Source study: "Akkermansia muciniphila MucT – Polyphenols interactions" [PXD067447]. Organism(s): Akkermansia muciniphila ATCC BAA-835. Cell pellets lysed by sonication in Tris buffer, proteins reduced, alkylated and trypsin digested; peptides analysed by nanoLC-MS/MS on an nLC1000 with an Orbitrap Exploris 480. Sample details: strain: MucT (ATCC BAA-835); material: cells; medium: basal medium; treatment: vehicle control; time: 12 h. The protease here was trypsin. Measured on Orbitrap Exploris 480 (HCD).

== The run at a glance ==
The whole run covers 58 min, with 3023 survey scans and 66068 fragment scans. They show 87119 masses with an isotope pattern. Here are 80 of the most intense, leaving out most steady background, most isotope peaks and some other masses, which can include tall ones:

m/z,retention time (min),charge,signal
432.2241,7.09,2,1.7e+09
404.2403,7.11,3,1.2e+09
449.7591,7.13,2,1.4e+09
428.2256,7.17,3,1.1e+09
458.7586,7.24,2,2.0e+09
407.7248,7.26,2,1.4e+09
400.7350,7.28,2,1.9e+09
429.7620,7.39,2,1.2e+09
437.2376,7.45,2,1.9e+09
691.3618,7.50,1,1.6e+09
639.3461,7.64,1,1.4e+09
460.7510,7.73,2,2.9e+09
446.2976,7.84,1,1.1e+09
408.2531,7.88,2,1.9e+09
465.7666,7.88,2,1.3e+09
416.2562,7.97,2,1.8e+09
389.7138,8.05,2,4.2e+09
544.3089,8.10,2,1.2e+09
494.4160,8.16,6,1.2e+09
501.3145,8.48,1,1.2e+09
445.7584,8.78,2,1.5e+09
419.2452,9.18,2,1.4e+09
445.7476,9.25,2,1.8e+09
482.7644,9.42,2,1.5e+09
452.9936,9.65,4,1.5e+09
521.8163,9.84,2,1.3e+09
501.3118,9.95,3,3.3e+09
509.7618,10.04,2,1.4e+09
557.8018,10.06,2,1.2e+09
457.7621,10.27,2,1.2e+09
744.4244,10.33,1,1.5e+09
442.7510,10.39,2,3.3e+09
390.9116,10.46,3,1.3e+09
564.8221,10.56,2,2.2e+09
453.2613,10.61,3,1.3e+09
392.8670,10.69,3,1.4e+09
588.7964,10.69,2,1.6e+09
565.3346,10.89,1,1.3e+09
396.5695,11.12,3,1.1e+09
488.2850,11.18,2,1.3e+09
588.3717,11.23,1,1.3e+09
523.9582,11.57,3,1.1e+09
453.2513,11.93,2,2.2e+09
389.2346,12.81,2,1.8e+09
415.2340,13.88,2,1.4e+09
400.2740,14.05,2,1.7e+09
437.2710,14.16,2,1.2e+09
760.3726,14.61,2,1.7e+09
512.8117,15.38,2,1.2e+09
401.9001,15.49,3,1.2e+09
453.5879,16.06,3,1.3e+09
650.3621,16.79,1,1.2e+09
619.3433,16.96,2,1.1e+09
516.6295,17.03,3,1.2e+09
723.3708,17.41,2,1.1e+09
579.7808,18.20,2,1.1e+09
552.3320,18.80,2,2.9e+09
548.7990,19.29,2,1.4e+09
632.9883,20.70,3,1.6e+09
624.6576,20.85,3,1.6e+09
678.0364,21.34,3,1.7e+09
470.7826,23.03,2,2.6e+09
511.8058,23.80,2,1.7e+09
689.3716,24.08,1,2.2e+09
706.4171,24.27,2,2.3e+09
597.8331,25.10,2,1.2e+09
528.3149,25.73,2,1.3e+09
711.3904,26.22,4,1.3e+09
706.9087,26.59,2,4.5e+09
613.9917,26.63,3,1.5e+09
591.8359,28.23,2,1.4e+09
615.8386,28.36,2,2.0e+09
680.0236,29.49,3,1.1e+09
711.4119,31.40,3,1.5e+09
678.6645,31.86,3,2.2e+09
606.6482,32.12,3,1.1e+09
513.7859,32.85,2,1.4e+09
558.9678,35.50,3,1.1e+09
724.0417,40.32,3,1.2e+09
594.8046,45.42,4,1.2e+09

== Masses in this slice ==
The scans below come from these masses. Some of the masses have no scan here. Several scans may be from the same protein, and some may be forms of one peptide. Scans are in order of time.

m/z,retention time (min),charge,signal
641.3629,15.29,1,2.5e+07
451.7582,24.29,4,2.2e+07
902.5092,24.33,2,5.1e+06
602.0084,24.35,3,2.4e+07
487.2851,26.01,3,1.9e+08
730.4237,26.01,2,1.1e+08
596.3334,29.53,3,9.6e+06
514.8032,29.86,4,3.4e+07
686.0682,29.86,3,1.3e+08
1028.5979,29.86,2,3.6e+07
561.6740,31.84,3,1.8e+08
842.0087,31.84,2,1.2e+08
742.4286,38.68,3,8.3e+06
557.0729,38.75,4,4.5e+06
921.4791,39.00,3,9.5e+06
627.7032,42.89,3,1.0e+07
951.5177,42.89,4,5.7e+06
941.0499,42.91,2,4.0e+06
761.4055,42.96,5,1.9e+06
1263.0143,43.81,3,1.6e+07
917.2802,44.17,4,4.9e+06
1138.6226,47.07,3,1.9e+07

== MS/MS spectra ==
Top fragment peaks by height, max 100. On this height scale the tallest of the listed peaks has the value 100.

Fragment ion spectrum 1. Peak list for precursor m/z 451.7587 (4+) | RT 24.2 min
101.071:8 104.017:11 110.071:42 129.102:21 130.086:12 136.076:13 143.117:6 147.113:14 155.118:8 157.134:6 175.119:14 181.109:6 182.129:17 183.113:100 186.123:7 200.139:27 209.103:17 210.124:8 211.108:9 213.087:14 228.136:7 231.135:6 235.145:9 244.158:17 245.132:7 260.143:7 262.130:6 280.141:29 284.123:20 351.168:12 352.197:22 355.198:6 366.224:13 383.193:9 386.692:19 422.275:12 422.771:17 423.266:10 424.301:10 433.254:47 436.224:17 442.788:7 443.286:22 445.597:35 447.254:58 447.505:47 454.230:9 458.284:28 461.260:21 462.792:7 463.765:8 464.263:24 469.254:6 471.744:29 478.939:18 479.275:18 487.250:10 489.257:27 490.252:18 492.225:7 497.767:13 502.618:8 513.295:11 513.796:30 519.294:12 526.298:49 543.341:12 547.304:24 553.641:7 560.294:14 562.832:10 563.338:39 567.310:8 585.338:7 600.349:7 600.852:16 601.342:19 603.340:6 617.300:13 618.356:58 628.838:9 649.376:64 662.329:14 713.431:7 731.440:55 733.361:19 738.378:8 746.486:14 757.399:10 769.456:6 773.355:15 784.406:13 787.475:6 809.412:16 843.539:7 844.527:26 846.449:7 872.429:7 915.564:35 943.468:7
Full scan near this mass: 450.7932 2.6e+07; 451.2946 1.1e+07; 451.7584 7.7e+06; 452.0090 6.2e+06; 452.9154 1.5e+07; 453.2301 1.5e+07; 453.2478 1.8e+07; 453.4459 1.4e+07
Peaks accounted for:
101.071 a1
110.071 immonium H
129.102 y1-H2O
130.086 y1-NH3
147.113 y1
181.109 int AH-CO
200.139 a2
209.103 int AH
210.124 b2-H2O
211.108 b2-NH3
213.087 int PD
228.136 b2
245.132 b5-H2O++
280.141 int AAH
284.123 int PDA
351.168 b7-H2O++
352.197 b4-H2O
366.224 y6++
383.193 int PDAV
386.692 b8-H2O++
422.771 y7++
433.254 y12+++
436.224 b9-H2O++
447.254 parent-H2O++++
447.505 parent-NH3++++
454.230 int PDAVA
458.284 y8++
471.744 b10-H2O++
478.939 y13+++
479.275 y13+++ 13C
489.257 b5-H2O
502.618 y14+++
519.294 y4
526.298 y15+++
543.341 y10++
567.310 int PDAVAL
600.349 y5-H2O
600.852 y11++
618.356 y5
649.376 y12++
713.431 y6-H2O
731.440 y6
773.355 b8-NH3
844.527 y7
872.429 b9-NH3
915.564 y8
943.468 b10-NH3
Possible sequences:
1) QVAAHPDAVALIVRSEK (0.99)
From: D-3-phosphoglycerate dehydrogenase (Amuc_0705, B2UQ07)

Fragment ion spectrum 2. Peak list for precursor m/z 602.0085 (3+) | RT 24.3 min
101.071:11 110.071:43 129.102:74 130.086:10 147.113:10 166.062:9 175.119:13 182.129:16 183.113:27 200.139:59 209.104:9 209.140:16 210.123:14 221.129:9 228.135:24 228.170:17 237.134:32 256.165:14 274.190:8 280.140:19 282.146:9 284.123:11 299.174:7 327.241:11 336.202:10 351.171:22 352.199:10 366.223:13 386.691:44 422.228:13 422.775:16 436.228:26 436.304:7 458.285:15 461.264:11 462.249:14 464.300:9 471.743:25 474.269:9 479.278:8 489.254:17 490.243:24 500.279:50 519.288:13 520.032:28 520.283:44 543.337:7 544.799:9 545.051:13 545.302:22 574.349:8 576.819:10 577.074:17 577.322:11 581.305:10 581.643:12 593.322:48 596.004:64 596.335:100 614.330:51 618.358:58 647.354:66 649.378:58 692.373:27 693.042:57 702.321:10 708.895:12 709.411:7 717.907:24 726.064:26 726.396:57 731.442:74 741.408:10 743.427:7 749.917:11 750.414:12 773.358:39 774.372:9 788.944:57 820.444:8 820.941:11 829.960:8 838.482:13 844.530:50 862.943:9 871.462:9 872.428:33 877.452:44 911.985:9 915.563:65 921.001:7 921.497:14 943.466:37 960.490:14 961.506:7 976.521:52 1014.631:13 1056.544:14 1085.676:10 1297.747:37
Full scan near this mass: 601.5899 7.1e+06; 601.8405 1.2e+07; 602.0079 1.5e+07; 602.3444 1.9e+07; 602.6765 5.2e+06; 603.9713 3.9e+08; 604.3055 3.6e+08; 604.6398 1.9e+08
The same neutral mass as scan 1, at another charge and at about the same time. Recurring here: that scan's y5, y6, y6++, y7, y8, y8++, y10++ and y12++.
Peaks accounted for:
101.071 a1
110.071 immonium H
129.102 y1-H2O
130.086 y1-NH3
147.113 y1
200.139 a2
209.104 int AH
210.123 b2-H2O
228.135 b2
280.140 int AAH
282.146 b3-NH3
284.123 int PDA
299.174 b3
351.171 b7-H2O++
352.199 b4-H2O
366.223 y6++
386.691 b8-H2O++
436.228 b9-H2O++
458.285 y8++
471.743 b10-H2O++
489.254 b5-H2O
490.243 b5-NH3
519.288 y4
543.337 y10++
596.004 parent-H2O+++
596.335 parent-NH3+++
618.358 y5
649.378 y12++
702.321 b7-NH3
717.907 y13++
731.442 y6
773.358 b8-NH3
788.944 y15++
820.444 b16-H2O++
820.941 b16-NH3++
829.960 y16-NH3++
838.482 y16++
844.530 y7
872.428 b9-NH3
915.563 y8
943.466 b10-NH3
960.490 b10
1014.631 y9
1056.544 b11-NH3
1085.676 y10
1297.747 y12
Possible sequences:
1) QVAAHPDAVALIVRSEK (0.99)
From: D-3-phosphoglycerate dehydrogenase (Amuc_0705, B2UQ07)

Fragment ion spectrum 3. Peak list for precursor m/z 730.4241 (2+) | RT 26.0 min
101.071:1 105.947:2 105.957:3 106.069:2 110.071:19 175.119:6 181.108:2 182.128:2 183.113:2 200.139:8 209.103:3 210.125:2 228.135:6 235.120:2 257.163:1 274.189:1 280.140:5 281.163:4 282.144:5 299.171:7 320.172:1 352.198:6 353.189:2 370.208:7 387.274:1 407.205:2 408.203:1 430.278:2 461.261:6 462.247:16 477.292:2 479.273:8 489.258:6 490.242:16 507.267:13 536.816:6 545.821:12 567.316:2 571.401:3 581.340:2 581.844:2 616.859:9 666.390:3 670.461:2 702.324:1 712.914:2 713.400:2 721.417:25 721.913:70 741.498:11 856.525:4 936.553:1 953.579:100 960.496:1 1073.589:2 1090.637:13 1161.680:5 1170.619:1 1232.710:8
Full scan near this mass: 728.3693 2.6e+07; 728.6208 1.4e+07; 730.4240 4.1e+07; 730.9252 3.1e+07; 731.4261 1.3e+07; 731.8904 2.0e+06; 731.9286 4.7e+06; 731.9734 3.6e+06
Relative to scan 2, this peptide measures about 344.17 Da lighter. Shared peaks include that scan's b2, b3 and b10. Shifted by that mass: that scan's y4 to 175.119 (y1 here), y5 to 274.189 (y2 here), y6 to 387.274 (y3 here), y9 to 670.461 (y6 here), y10 to 741.498 (y7 here).
Peaks accounted for:
101.071 a1
110.071 immonium H
175.119 y1
181.108 int AH-CO
200.139 a2
209.103 int AH
210.125 b2-H2O
228.135 b2
235.120 int HP
257.163 y2-NH3
274.189 y2
280.140 int AAH
281.163 b3-H2O
282.144 b3-NH3
299.171 b3
352.198 b4-H2O
370.208 b4
387.274 y3
477.292 y9++
479.273 a5
489.258 b5-H2O
490.242 b5-NH3
507.267 b5
536.816 y10-H2O++
545.821 y10++
567.316 int PDAVAL
581.340 y11++
581.844 y11++ 13C
616.859 y12++
666.390 y13++
670.461 y6
702.324 b7-NH3
721.417 parent-H2O++
721.913 parent-NH3++
741.498 y7
856.525 y8
936.553 y9-NH3
953.579 y9
960.496 b10
1090.637 y10
1161.680 y11
1232.710 y12
Possible sequences:
1) QVAAHPDAVALIVR (0.99)
From: D-3-phosphoglycerate dehydrogenase (Amuc_0705, B2UQ07)

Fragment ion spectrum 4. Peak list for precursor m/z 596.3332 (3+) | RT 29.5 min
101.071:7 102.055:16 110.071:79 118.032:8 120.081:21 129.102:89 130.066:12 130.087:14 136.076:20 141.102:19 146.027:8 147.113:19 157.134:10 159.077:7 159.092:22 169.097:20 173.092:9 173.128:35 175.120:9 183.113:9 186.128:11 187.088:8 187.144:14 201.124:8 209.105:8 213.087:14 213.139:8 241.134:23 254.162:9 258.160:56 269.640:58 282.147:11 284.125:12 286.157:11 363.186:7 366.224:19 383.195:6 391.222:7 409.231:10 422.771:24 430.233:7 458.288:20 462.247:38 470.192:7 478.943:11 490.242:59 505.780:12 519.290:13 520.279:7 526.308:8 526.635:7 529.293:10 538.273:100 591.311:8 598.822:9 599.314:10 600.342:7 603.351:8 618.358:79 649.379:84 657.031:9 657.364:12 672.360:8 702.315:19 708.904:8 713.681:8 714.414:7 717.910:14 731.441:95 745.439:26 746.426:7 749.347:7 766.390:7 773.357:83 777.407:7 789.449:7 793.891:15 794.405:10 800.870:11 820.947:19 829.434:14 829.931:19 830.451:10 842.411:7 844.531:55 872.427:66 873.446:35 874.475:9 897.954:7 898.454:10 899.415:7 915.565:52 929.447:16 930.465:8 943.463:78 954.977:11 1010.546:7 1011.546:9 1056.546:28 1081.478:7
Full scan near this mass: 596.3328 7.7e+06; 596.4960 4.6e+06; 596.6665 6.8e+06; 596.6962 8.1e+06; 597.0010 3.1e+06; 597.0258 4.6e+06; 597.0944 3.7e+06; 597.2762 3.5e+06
Compared with scan 2, the neutral mass is about 17.03 Da lighter. Recurring here: that scan's y5, y6, y6++, y7, y8, y8++, y12++ and y13++. Moved by the same mass: scan 2's b3 to 282.147, b10 to 943.463.
Peaks accounted for:
101.071 immonium Q
102.055 immonium E
110.071 immonium H
129.102 y1-H2O
130.066 y2-NH3++
130.087 y1-NH3
147.113 y1
173.092 y3-H2O++
183.113 a2
209.105 int AH
213.087 int PD
282.147 b3
284.125 int PDA
363.186 y3
366.224 y6++
383.195 int PDAV
422.771 y7++
458.288 y8++
462.247 a5
490.242 b5
519.290 y4
600.342 y5-H2O
618.358 y5
649.379 y12++
702.315 b7
708.904 y13-H2O++
714.414 y6-NH3
717.910 y13++
731.441 y6
773.357 b8
820.947 b16++
844.531 y7
872.427 b9
915.565 y8
943.463 b10
1056.546 b11
Possible sequences:
1) (pyro)-QVAAHPDAVALIVRSEK (0.99)
From: D-3-phosphoglycerate dehydrogenase (Amuc_0705, B2UQ07)

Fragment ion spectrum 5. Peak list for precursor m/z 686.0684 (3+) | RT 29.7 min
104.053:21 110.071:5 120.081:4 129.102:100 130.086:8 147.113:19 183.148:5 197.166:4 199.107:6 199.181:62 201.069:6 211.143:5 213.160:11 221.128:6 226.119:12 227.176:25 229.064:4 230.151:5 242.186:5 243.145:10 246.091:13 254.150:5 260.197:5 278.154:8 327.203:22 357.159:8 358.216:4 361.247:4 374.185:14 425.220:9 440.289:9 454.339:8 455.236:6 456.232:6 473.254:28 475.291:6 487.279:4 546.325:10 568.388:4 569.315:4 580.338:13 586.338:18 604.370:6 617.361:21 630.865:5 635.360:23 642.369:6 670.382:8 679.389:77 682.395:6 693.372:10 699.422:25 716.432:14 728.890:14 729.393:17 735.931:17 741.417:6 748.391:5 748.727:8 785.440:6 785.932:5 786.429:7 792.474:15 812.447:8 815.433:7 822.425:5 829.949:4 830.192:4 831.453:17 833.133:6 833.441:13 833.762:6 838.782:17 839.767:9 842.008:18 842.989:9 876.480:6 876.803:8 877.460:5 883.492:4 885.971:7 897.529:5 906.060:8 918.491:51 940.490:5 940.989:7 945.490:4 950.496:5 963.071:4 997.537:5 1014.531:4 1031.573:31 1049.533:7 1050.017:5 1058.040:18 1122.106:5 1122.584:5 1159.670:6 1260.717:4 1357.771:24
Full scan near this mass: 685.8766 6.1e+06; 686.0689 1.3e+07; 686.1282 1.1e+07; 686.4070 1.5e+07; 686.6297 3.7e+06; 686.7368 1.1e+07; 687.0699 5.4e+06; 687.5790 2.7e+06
Peaks accounted for:
104.053 immonium M
129.102 y1-H2O
130.086 y1-NH3
147.113 y1
183.148 int IP-CO
199.107 int PT
199.181 int LI-CO
211.143 int IP
213.160 int VL
227.176 int LI
229.064 b2-NH3
230.151 int TK
242.186 y2-H2O
243.145 int NK
246.091 b2
260.197 y2
327.203 int PTK
357.159 b3-NH3
361.247 y3
374.185 b3
440.289 int IPTK
454.339 int KVLI
456.232 b4-NH3
473.254 b4
475.291 y4
546.325 y5
569.315 b5-NH3
580.338 y11++
586.338 b5
604.370 b11-H2O++
617.361 y6
630.865 y12++
670.382 y13-H2O++
679.389 y13++
682.395 b6-NH3
699.422 b6
716.432 y7
735.931 y14++
792.474 y15++
831.453 y8
842.008 y16++
897.529 b8
906.060 y17++
918.491 y9
963.071 y18++
1031.573 y10
1159.670 y11
1260.717 y12
1357.771 y13
Possible sequences:
1) MNKVLIPTKLSDVAANTLK (0.99)
From: D-3-phosphoglycerate dehydrogenase (Amuc_0705, B2UQ07)

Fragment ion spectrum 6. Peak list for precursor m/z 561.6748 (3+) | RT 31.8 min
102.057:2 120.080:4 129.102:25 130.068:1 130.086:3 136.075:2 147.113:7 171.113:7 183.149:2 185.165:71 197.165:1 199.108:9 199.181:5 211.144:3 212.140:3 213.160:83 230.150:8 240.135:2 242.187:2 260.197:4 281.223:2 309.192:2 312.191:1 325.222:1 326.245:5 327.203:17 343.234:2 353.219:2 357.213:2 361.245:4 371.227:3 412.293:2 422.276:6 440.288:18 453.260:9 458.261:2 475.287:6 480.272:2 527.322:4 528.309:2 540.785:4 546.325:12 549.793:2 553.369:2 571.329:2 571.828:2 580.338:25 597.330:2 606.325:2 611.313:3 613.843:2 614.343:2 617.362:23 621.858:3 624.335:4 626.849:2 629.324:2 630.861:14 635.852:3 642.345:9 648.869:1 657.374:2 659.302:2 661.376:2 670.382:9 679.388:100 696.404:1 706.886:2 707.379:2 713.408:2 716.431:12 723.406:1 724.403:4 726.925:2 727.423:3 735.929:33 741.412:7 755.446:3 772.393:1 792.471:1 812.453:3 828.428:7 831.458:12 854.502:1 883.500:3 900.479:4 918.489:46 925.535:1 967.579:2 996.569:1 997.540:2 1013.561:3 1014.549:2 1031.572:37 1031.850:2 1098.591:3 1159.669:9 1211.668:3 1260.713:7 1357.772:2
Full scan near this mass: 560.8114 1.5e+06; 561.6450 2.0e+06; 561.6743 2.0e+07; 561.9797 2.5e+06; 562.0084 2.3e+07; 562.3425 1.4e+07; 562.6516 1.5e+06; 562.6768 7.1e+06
Against scan 5, this peptide measures about 373.18 Da lighter. Shared peaks include scan 5's y11, y11++, y12, y12++, y13, y13++, y14++ and y15++. Shifted by that mass: scan 5's b5 to 213.160 (b2 here), b6 to 326.245 (b3 here).
Peaks accounted for:
129.102 y1-H2O
130.086 y1-NH3
147.113 y1
171.113 int VA
183.149 int IP-CO
185.165 a2
199.108 int PT
211.144 int IP
212.140 int TK-H2O
213.160 b2
230.150 int TK
242.187 y2-H2O
260.197 y2
309.192 int PTK-H2O
312.191 int IPT
326.245 b3
327.203 int PTK
343.234 y3-H2O
361.245 y3
440.288 int IPTK
453.260 y13+++
458.261 y4-NH3
475.287 y4
527.322 int PTKLS
528.309 y5-H2O
546.325 y5
571.329 y11-H2O++
571.828 y11-NH3++
580.338 y11++
617.362 y6
621.858 y12-H2O++
630.861 y12++
642.345 int PTKLSD
670.382 y13-H2O++
679.388 y13++
716.431 y7
726.925 y14-H2O++
727.423 y14-NH3++
735.929 y14++
792.471 y15++
831.458 y8
900.479 y9-H2O
918.489 y9
967.579 b9
1013.561 y10-H2O
1014.549 y10-NH3
1031.572 y10
1159.669 y11
1260.713 y12
1357.772 y13
Possible sequences:
1) VLIPTKLSDVAANTLK (0.99)
From: D-3-phosphoglycerate dehydrogenase (Amuc_0705, B2UQ07)

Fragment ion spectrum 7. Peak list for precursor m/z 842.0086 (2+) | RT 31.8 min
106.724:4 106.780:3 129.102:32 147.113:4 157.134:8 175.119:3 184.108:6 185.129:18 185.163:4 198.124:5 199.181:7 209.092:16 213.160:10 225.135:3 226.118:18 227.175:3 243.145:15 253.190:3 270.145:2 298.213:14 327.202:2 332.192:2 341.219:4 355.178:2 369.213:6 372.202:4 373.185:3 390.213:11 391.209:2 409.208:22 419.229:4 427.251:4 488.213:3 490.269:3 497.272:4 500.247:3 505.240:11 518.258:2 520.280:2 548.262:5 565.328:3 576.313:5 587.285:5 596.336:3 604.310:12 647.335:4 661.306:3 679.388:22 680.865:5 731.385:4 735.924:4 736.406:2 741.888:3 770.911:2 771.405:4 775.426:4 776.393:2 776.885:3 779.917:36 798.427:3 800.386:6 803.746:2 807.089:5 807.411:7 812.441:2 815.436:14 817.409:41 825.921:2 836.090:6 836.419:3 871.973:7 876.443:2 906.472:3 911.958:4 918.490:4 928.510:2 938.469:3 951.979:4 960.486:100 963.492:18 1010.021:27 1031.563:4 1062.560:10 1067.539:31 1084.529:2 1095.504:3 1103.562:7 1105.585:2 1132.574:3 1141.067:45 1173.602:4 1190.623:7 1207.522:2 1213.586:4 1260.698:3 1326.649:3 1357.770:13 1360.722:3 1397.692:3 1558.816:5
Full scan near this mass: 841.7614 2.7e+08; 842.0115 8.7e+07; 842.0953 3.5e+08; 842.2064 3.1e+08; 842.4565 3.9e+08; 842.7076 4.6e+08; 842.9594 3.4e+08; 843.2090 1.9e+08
The same neutral mass as scan 6, at another charge and at about the same time. Shared peaks include that scan's b2, y1, y9, y10, y13, y13++ and y14++.
Peaks accounted for:
129.102 y1-H2O
147.113 y1
185.163 a2
213.160 b2
679.388 y13++
735.924 y14++
918.490 y9
1031.563 y10
1357.770 y13
Possible sequences:
1) VLIPTKLSDVAANTLK (0.90)
From: D-3-phosphoglycerate dehydrogenase (Amuc_0705, B2UQ07)
Likely interfering peptide: IALIEYKDGEKSYILAPTGLQVGMKVESGQK/4 at m/z 842.21, with b2 185.129, b3 298.213, y3 332.192, y6 647.335, y7 775.426, y8 906.472, y9 963.492, y10 1062.560, y11 1190.623, y13 1360.722, y15 1558.816

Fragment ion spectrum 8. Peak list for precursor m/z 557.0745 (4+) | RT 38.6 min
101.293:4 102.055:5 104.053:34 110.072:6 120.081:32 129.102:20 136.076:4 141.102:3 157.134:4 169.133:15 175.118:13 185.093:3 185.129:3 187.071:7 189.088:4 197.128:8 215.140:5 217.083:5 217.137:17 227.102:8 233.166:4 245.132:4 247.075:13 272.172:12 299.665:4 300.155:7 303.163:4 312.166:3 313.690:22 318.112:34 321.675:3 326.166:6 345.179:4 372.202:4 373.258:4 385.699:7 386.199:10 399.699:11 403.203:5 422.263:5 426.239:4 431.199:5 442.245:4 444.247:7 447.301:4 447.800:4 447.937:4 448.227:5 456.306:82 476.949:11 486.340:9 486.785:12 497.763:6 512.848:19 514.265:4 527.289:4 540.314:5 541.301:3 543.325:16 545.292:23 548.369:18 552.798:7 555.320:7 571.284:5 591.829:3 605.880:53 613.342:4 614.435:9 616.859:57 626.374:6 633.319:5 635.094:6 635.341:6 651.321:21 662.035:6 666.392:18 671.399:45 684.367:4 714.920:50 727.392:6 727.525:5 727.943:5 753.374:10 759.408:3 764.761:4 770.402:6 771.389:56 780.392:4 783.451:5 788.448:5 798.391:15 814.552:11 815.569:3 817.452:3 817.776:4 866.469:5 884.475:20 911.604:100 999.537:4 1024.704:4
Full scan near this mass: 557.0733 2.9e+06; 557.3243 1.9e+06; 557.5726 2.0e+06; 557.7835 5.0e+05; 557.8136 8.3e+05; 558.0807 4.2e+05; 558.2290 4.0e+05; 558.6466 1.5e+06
Peaks accounted for:
102.055 immonium E
104.053 immonium M
157.134 int AL-CO
175.118 y1
185.093 int PS
185.129 int AL
187.071 int DA
189.088 a2
217.083 b2
217.137 int IM-CO
227.102 int PE
245.132 int IM
247.075 int MD
300.155 int DAL
318.112 int MDA
321.675 b6++
345.179 b3
373.258 y3
386.199 b7++
426.239 b4-H2O
431.199 int IMDA
444.247 b4
447.301 y8-H2O++
447.800 y8-H2O++ 13C
447.937 y12+++
456.306 y8++
486.340 y4
512.848 y9++
527.289 b5-H2O
545.292 b5
548.369 y10++
605.880 y11++
614.435 y5
671.399 y12++
727.525 y6
727.943 y13++
753.374 b7-H2O
771.389 b7
783.451 y14-H2O++
814.552 y7
866.469 b8-H2O
884.475 b8
911.604 y8
Possible sequences:
1) SEKVTPEIMDALPSLKLVVR (0.90)
From: D-3-phosphoglycerate dehydrogenase (Amuc_0705, B2UQ07)

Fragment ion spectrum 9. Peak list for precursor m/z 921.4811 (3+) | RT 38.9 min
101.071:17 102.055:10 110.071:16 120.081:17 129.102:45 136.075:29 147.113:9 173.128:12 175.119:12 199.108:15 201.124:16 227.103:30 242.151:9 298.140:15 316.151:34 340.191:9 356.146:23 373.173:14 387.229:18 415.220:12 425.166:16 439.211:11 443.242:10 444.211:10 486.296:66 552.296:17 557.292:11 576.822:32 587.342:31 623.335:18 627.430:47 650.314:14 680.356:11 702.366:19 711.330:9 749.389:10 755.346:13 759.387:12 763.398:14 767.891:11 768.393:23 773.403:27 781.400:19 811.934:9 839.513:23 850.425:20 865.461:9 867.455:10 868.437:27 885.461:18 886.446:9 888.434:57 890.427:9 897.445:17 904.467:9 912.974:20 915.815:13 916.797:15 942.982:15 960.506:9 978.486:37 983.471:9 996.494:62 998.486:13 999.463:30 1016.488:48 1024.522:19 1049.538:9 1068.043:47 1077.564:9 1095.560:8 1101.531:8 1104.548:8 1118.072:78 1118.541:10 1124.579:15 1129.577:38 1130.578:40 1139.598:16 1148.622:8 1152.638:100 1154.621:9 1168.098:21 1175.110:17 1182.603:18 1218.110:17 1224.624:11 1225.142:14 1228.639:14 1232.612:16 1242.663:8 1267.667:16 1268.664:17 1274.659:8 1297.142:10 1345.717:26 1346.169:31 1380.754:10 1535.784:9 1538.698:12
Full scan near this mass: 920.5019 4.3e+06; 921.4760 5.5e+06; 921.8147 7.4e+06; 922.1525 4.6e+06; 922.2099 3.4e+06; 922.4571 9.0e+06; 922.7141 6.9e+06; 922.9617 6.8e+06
Peaks accounted for:
101.071 immonium Q
102.055 immonium E
129.102 y1-H2O
136.075 immonium Y
147.113 y1
173.128 a2
201.124 b2
242.151 int VAA
298.140 b3-H2O
316.151 b3
373.173 int SDVA
415.220 b4
486.296 y4
557.292 b6
587.342 y5
702.366 y6
755.346 b8-NH3
759.387 b15-NH3++
767.891 b15++
773.403 y7
865.461 b17-NH3++
867.455 b9-H2O
868.437 b9-NH3
885.461 b9
888.434 y8
998.486 y9-H2O
999.463 y9-NH3
1016.488 y9
1129.577 y10
1130.578 y21-NH3++
1228.639 y11
1242.663 b13
Possible sequences:
1) LSDVAANTLKTAGYEVIQDADTPLEK (0.99)
From: D-3-phosphoglycerate dehydrogenase (Amuc_0705, B2UQ07)
Likely interfering peptide: LGMHLAGTSQPEESISYFDEILDPSEPDPVRKK/4 at m/z 922.21, with b4 439.211, b5 552.296, b6 623.335, y5 627.430, b7 680.356, b8 781.400, y7 839.513, b10 996.494, y10 1152.638, y11 1267.667, y12 1380.754

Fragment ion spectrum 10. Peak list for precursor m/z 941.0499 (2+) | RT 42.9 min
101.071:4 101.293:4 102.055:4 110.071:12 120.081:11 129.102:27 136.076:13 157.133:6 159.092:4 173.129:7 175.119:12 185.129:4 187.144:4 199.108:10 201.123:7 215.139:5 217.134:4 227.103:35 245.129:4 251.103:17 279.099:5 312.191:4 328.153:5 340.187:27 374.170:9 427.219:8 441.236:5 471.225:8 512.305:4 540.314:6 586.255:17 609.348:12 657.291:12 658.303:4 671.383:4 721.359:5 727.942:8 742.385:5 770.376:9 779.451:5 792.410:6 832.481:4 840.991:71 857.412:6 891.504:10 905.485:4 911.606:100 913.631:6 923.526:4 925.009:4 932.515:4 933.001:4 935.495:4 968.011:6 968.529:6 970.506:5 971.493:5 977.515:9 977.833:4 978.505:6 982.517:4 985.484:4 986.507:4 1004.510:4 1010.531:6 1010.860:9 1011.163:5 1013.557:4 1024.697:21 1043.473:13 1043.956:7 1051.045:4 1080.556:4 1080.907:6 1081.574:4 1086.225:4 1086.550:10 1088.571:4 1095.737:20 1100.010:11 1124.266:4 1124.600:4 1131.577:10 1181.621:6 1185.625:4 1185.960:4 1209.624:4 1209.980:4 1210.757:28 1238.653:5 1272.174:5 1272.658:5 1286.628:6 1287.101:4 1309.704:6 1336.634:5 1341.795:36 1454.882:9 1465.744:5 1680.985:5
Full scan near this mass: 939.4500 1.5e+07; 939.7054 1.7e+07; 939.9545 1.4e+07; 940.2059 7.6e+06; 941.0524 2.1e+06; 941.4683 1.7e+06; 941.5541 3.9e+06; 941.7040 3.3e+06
Compared with scan 8, the neutral mass is about 344.18 Da lighter. Recurring here: scan 8's y1, y8 and y13++.
Peaks accounted for:
102.055 immonium E
173.129 a2
175.119 y1
201.123 b2
328.153 int TPE
340.187 int PEI
427.219 b4
441.236 int TPEI
471.225 int PEIM
586.255 int PEIMD
657.291 int PEIMDA
727.942 y13++
832.481 y15-NH3++
840.991 y15++
857.412 b8
891.504 y16++
911.606 y8
970.506 b9
1024.697 y9
1095.737 y10
1210.757 y11
1341.795 y12
1454.882 y13
1680.985 y15
Possible sequences:
1) VTPEIMDALPSLKLVVR (0.99)
From: D-3-phosphoglycerate dehydrogenase (Amuc_0705, B2UQ07)

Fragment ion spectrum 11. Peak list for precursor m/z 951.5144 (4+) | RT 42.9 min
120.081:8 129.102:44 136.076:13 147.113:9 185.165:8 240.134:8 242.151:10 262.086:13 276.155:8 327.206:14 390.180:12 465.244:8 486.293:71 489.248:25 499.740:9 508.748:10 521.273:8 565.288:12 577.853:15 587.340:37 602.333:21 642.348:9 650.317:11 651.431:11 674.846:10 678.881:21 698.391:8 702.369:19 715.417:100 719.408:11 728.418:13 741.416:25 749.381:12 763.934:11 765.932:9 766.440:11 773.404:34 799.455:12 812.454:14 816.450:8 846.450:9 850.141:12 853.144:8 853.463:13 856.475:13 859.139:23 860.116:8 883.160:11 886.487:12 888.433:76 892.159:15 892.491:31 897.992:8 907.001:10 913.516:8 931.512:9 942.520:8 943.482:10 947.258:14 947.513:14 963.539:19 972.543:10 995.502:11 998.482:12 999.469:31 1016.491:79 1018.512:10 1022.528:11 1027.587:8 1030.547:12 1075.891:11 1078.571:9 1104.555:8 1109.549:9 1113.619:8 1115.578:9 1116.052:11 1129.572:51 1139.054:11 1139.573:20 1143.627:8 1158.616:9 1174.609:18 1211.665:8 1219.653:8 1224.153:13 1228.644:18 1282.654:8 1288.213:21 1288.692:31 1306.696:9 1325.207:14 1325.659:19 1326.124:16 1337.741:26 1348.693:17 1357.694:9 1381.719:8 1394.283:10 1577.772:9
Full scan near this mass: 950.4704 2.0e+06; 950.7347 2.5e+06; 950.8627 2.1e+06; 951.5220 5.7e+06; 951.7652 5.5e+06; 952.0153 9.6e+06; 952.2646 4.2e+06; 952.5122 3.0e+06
Relative to scan 9, the neutral mass is about 1040.61 Da heavier. Recurring here: that scan's y4, y5, y6, y7, y8, y9, y10 and y11. Moved by the same mass, divided by the ion's charge: that scan's b15++ to 1288.213 (b24++ here).
Peaks accounted for:
129.102 y1-H2O
136.076 immonium Y
147.113 y1
242.151 int IQ
262.086 b2
276.155 y2
327.206 int PTK
390.180 b3
486.293 y4
489.248 b4
499.740 y9-H2O++
508.748 y9++
565.288 y10++
577.853 b10++
587.340 y5
602.333 b5
642.348 int PTKLSD
678.881 b12++
698.391 b6-NH3
702.369 y6
715.417 b6
719.408 b13-H2O++
728.418 b13++
763.934 b14++
773.404 y7
799.455 b15++
856.475 b16++
859.139 b24+++
888.433 y8
892.159 b25+++
892.491 b25+++ 13C
897.992 b17-H2O++
907.001 b17++
913.516 b8
947.258 parent-NH3++++
947.513 parent-NH3++++ 13C
963.539 b18++
972.543 b27+++
998.482 y9-H2O
999.469 y9-NH3
1016.491 y9
1027.587 b19++
1113.619 b21++
1129.572 y10
1174.609 y22++
1219.653 b34+++
1224.153 y23++
1228.644 y11
1288.213 b24++
1337.741 b25++
1357.694 y12
1381.719 y26++
1394.283 b26++
1577.772 y14
Possible sequences:
1) M(ox)NKVLIPTKLSDVAANTLKTAGYEVIQDADTPLEK (0.99)
From: D-3-phosphoglycerate dehydrogenase (Amuc_0705, B2UQ07)

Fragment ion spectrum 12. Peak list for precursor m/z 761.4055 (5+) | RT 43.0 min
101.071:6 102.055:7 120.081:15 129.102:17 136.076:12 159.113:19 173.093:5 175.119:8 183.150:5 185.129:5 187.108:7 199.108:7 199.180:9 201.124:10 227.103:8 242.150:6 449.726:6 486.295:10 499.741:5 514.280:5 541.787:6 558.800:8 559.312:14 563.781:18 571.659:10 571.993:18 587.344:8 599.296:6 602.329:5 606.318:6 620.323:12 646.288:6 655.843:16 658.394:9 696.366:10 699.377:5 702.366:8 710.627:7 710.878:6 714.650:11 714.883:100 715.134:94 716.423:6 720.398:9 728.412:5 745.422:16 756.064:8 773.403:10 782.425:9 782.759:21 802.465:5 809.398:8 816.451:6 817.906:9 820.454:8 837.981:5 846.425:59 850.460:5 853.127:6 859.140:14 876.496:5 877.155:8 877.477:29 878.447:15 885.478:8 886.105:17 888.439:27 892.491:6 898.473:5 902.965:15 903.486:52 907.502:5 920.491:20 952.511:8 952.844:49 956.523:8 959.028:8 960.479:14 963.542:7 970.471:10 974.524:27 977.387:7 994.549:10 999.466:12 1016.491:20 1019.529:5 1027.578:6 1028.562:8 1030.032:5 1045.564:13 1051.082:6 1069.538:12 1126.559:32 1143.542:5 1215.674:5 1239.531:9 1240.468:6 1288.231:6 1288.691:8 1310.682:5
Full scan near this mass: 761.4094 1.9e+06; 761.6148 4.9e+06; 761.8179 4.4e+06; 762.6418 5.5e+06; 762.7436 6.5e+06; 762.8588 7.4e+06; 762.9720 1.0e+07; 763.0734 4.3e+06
Same neutral mass as scan 11, in a different charge state and at about the same time. The peaks in common include that scan's b19++, b24+++, y4, y5, y6, y7, y8 and y9.
Peaks accounted for:
101.071 immonium Q
102.055 immonium E
129.102 y1-H2O
136.076 immonium Y
486.295 y4
499.741 y9-H2O++
587.344 y5
602.329 b5
606.318 y11-NH3++
702.366 y6
728.412 b13++
773.403 y7
859.140 b24+++
888.439 y8
898.473 b17-NH3++
963.542 b18++
999.466 y9-NH3
1016.491 y9
1027.578 b19++
Possible sequences:
1) M(ox)NKVLIPTKLSDVAANTLKTAGYEVIQDADTPLEK (0.90)
From: D-3-phosphoglycerate dehydrogenase (Amuc_0705, B2UQ07)

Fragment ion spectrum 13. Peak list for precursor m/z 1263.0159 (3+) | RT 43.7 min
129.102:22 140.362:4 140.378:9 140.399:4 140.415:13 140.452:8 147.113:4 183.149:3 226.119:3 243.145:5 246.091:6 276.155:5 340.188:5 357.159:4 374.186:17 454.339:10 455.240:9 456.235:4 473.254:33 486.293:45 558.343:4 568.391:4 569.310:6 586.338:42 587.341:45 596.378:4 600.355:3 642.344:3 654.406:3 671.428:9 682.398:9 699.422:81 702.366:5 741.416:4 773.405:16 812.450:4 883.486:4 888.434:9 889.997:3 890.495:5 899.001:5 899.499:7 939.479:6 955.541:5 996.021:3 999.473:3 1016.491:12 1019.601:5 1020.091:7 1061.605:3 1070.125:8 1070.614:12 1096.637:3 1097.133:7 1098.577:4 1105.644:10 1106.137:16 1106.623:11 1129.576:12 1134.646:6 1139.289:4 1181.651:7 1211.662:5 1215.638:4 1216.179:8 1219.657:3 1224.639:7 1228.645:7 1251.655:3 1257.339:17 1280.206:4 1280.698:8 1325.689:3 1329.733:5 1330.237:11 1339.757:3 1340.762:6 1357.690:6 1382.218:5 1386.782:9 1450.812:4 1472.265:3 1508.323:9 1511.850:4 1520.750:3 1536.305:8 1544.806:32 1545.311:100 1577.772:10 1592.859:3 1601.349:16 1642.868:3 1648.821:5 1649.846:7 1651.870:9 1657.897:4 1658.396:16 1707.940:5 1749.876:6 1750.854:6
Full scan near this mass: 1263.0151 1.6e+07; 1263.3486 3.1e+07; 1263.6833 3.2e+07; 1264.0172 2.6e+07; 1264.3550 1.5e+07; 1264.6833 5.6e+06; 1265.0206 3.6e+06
Against scan 12, the neutral mass is about 15.97 Da lighter. The peaks in common include that scan's y4, y5, y6, y7, y8 and y9. Moved by the same mass, divided by the ion's charge: that scan's b18++ to 955.541, b19++ to 1019.601.
Peaks accounted for:
129.102 y1-H2O
147.113 y1
243.145 int NK
246.091 b2
276.155 y2
340.188 int PLE
357.159 b3-NH3
374.186 b3
454.339 int KVLI
455.240 b4-H2O
473.254 b4
486.293 y4
558.343 a5
569.310 b5-NH3
586.338 b5
587.341 y5
642.344 int PTKLSD
671.428 a6
682.398 b6-NH3
699.422 b6
702.366 y6
773.405 y7
888.434 y8
889.997 b17-H2O++
890.495 b17-NH3++
899.001 b17++
899.499 b17++ 13C
939.479 y17++
955.541 b18++
996.021 y18++
999.473 y9-NH3
1016.491 y9
1019.601 b19++
1061.605 b20-NH3++
1070.125 b20++
1096.637 b21-H2O++
1097.133 b21-H2O++ 13C
1129.576 y10
1228.645 y11
1257.339 parent-NH3+++
1280.206 b24++
1280.698 b24++ 13C
1329.733 b25++
1330.237 b25++ 13C
1340.762 b12
1357.690 y12
1520.750 y13
1536.305 y29-NH3++
1544.806 y29++
1545.311 y29++ 13C
1577.772 y14
1601.349 y30++
1642.868 b31-NH3++
1648.821 y15
1657.897 y31++
1658.396 y31++ 13C
Possible sequences:
1) MNKVLIPTKLSDVAANTLKTAGYEVIQDADTPLEK (0.99)
From: D-3-phosphoglycerate dehydrogenase (Amuc_0705, B2UQ07)

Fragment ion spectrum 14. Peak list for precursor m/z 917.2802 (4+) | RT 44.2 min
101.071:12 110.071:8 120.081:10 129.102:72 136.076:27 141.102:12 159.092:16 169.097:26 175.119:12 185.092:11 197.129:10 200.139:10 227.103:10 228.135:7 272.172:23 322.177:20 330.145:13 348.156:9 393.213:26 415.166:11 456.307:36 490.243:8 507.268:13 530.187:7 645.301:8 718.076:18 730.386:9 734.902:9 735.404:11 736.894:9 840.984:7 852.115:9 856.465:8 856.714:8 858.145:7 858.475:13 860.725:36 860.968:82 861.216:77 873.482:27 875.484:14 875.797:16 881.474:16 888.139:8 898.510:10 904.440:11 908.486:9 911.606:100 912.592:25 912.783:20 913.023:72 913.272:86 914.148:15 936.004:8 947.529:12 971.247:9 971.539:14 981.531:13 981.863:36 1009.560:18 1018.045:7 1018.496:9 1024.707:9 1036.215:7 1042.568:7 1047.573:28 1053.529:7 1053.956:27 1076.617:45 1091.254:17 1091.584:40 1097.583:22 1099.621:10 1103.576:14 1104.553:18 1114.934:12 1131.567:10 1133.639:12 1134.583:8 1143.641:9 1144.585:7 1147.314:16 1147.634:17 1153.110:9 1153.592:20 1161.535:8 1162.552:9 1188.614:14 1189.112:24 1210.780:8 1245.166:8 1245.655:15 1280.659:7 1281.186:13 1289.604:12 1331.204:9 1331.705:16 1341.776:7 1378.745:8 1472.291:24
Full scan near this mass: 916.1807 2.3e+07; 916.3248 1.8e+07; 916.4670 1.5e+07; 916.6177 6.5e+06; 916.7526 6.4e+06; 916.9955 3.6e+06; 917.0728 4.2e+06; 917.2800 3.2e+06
Against scan 8, the neutral mass is about 1440.82 Da heavier. Recurring here: that scan's y1, y8 and y8++.
Peaks accounted for:
101.071 a1
110.071 immonium H
175.119 y1
200.139 a2
228.135 b2
456.307 y8++
490.243 b5-NH3
507.268 b5
840.984 y15++
881.474 b25+++
911.606 y8
912.783 parent-H2O++++
913.023 parent-NH3++++
913.272 parent-NH3++++ 13C
1024.707 y9
1053.956 y29+++
1099.621 y30+++
1341.776 y12
Possible sequences:
1) QVAAHPDAVALIVRSEKVTPEIMDALPSLKLVVR (0.60)
From: D-3-phosphoglycerate dehydrogenase (Amuc_0705, B2UQ07), if the peptide is right

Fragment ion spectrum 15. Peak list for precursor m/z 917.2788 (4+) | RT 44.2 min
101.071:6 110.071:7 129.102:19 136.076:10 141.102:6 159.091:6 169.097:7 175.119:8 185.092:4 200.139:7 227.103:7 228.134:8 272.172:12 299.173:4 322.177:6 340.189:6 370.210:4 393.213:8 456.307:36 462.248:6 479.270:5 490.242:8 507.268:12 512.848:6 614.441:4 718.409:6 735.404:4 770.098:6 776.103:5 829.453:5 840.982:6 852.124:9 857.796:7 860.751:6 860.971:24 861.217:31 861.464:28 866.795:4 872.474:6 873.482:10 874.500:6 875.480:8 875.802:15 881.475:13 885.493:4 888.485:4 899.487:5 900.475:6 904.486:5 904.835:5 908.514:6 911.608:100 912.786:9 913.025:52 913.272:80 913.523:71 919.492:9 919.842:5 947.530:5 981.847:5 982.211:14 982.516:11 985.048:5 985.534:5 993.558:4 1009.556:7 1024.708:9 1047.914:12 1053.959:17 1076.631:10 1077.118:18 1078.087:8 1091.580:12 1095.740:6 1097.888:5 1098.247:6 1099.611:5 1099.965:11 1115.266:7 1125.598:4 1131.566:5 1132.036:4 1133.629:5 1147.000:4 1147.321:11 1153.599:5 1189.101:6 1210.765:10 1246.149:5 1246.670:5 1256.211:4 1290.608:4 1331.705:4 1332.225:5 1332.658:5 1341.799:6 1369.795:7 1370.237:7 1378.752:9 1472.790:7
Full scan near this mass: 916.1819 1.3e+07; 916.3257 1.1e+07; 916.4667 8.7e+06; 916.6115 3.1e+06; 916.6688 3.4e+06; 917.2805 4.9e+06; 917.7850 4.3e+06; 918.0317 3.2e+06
Compared with scan 8, the neutral mass is about 1440.82 Da heavier. The peaks in common include scan 8's y1, y5, y8, y8++ and y9++.
Peaks accounted for:
101.071 a1
110.071 immonium H
175.119 y1
200.139 a2
228.134 b2
299.173 b3
322.177 int PEI-H2O
340.189 int PEI
370.210 b4
456.307 y8++
490.242 b5-NH3
507.268 b5
512.848 y9++
614.441 y5
829.453 b16++
840.982 y15++
857.796 b24+++
881.475 b25+++
911.608 y8
912.786 parent-H2O++++
913.025 parent-NH3++++
913.272 parent-NH3++++ 13C
913.523 parent-NH3++++ 13C2
985.048 b19-NH3++
993.558 b19++
1053.959 y29+++
1095.740 y10
1099.611 y30+++
1147.000 y32+++
1210.765 y11
1341.799 y12
Possible sequences:
1) QVAAHPDAVALIVRSEKVTPEIMDALPSLKLVVR (0.90)
From: D-3-phosphoglycerate dehydrogenase (Amuc_0705, B2UQ07)

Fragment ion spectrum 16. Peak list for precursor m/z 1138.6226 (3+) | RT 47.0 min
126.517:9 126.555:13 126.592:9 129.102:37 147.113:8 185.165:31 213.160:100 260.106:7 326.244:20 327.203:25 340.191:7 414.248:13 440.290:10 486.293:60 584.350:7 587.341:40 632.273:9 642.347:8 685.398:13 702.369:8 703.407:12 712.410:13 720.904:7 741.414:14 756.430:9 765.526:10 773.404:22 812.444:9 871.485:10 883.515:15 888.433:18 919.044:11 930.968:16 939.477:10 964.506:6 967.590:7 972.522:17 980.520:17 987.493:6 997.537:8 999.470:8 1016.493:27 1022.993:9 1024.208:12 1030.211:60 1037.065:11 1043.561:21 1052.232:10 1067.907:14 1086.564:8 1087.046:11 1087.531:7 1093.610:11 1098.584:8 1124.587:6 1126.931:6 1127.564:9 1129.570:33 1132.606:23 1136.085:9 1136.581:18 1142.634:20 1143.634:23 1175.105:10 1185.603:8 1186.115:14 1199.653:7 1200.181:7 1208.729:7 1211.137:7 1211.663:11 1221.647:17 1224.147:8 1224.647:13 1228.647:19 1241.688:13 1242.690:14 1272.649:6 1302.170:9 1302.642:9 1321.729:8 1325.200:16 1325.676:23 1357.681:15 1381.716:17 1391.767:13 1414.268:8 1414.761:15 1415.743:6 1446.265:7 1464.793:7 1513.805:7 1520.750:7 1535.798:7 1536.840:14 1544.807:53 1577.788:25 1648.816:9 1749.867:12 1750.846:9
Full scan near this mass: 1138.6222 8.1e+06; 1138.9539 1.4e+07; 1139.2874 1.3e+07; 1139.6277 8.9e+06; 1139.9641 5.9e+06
Relative to scan 13, this peptide measures about 373.18 Da lighter. Recurring here: scan 13's y10, y11, y12, y13, y14, y15, y17++ and y29++. Shifted by that mass, divided by the ion's charge: that scan's b5 to 213.160 (b2 here), b6 to 326.244 (b3 here), b12 to 967.590 (b9 here), b17++ to 712.410 (b14++ here), b20++ to 883.515 (b17++ here).
Peaks accounted for:
129.102 y1-H2O
147.113 y1
185.165 a2
213.160 b2
326.244 b3
327.203 int PTK
440.290 int IPTK
486.293 y4
587.341 y5
642.347 int PTKLSD
702.369 y6
703.407 b14-H2O++
712.410 b14++
765.526 b7
773.404 y7
883.515 b17++
888.433 y8
919.044 b18++
930.968 y17-NH3++
939.477 y17++
967.590 b9
999.470 y9-NH3
1016.493 y9
1030.211 y29+++
1067.907 y30+++
1093.610 b21++
1129.570 y10
1132.606 parent-H2O+++
1208.729 b12
1224.147 y23++
1224.647 y23++ 13C
1228.647 y11
1272.649 y24-H2O++
1357.681 y12
1381.716 y26++
1414.268 b27++
1414.761 b27++ 13C
1464.793 b28++
1520.750 y13
1535.798 y29-H2O++
1544.807 y29++
1577.788 y14
1648.816 y15
1749.867 y16
Possible sequences:
1) VLIPTKLSDVAANTLKTAGYEVIQDADTPLEK (0.99)
From: D-3-phosphoglycerate dehydrogenase (Amuc_0705, B2UQ07)
Likely interfering peptide: MQKEDGGLLKEEVTEGDIAKVVATWTGIPAAR/3 at m/z 1138.27, with b2 260.106, y4 414.248, y6 584.350, b5 632.273, y7 685.398, y8 871.485, y9 972.522, y10 1043.561, y11 1142.634

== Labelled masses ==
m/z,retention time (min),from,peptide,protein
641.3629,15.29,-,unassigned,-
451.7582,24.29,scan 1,QVAAHPDAVALIVRSEK,D-3-phosphoglycerate dehydrogenase (B2UQ07)
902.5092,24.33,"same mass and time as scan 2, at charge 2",QVAAHPDAVALIVRSEK,D-3-phosphoglycerate dehydrogenase (B2UQ07)
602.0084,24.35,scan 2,QVAAHPDAVALIVRSEK,D-3-phosphoglycerate dehydrogenase (B2UQ07)
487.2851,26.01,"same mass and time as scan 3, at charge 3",QVAAHPDAVALIVR,D-3-phosphoglycerate dehydrogenase (B2UQ07)
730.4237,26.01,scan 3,QVAAHPDAVALIVR,D-3-phosphoglycerate dehydrogenase (B2UQ07)
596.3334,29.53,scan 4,(pyro)-QVAAHPDAVALIVRSEK,D-3-phosphoglycerate dehydrogenase (B2UQ07)
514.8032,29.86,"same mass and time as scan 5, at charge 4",MNKVLIPTKLSDVAANTLK,D-3-phosphoglycerate dehydrogenase (B2UQ07)
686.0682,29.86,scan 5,MNKVLIPTKLSDVAANTLK,D-3-phosphoglycerate dehydrogenase (B2UQ07)
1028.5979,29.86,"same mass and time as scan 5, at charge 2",MNKVLIPTKLSDVAANTLK,D-3-phosphoglycerate dehydrogenase (B2UQ07)
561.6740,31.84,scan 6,VLIPTKLSDVAANTLK,D-3-phosphoglycerate dehydrogenase (B2UQ07)
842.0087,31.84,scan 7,VLIPTKLSDVAANTLK,D-3-phosphoglycerate dehydrogenase (B2UQ07)
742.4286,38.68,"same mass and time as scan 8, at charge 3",SEKVTPEIMDALPSLKLVVR,D-3-phosphoglycerate dehydrogenase (B2UQ07)
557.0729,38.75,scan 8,SEKVTPEIMDALPSLKLVVR,D-3-phosphoglycerate dehydrogenase (B2UQ07)
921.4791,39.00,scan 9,LSDVAANTLKTAGYEVIQDADTPLEK,D-3-phosphoglycerate dehydrogenase (B2UQ07)
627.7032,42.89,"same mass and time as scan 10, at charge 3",VTPEIMDALPSLKLVVR,D-3-phosphoglycerate dehydrogenase (B2UQ07)
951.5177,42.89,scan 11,M(ox)NKVLIPTKLSDVAANTLKTAGYEVIQDADTPLEK,D-3-phosphoglycerate dehydrogenase (B2UQ07)
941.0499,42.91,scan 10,VTPEIMDALPSLKLVVR,D-3-phosphoglycerate dehydrogenase (B2UQ07)
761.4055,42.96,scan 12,M(ox)NKVLIPTKLSDVAANTLKTAGYEVIQDADTPLEK,D-3-phosphoglycerate dehydrogenase (B2UQ07)
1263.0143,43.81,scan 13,MNKVLIPTKLSDVAANTLKTAGYEVIQDADTPLEK,D-3-phosphoglycerate dehydrogenase (B2UQ07)
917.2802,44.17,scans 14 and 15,QVAAHPDAVALIVRSEKVTPEIMDALPSLKLVVR,D-3-phosphoglycerate dehydrogenase (B2UQ07)
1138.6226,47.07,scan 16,VLIPTKLSDVAANTLKTAGYEVIQDADTPLEK,D-3-phosphoglycerate dehydrogenase (B2UQ07)

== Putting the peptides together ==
- Scans 1, 2, 3, 4, 5, 6, 7, 8, 9, 10, 11, 12, 13, 15 and 16: 10 peptides of D-3-phosphoglycerate dehydrogenase (Amuc_0705, B2UQ07). These scans cover residues 1-69 of its 523 residues. Scan 14 may belong here too.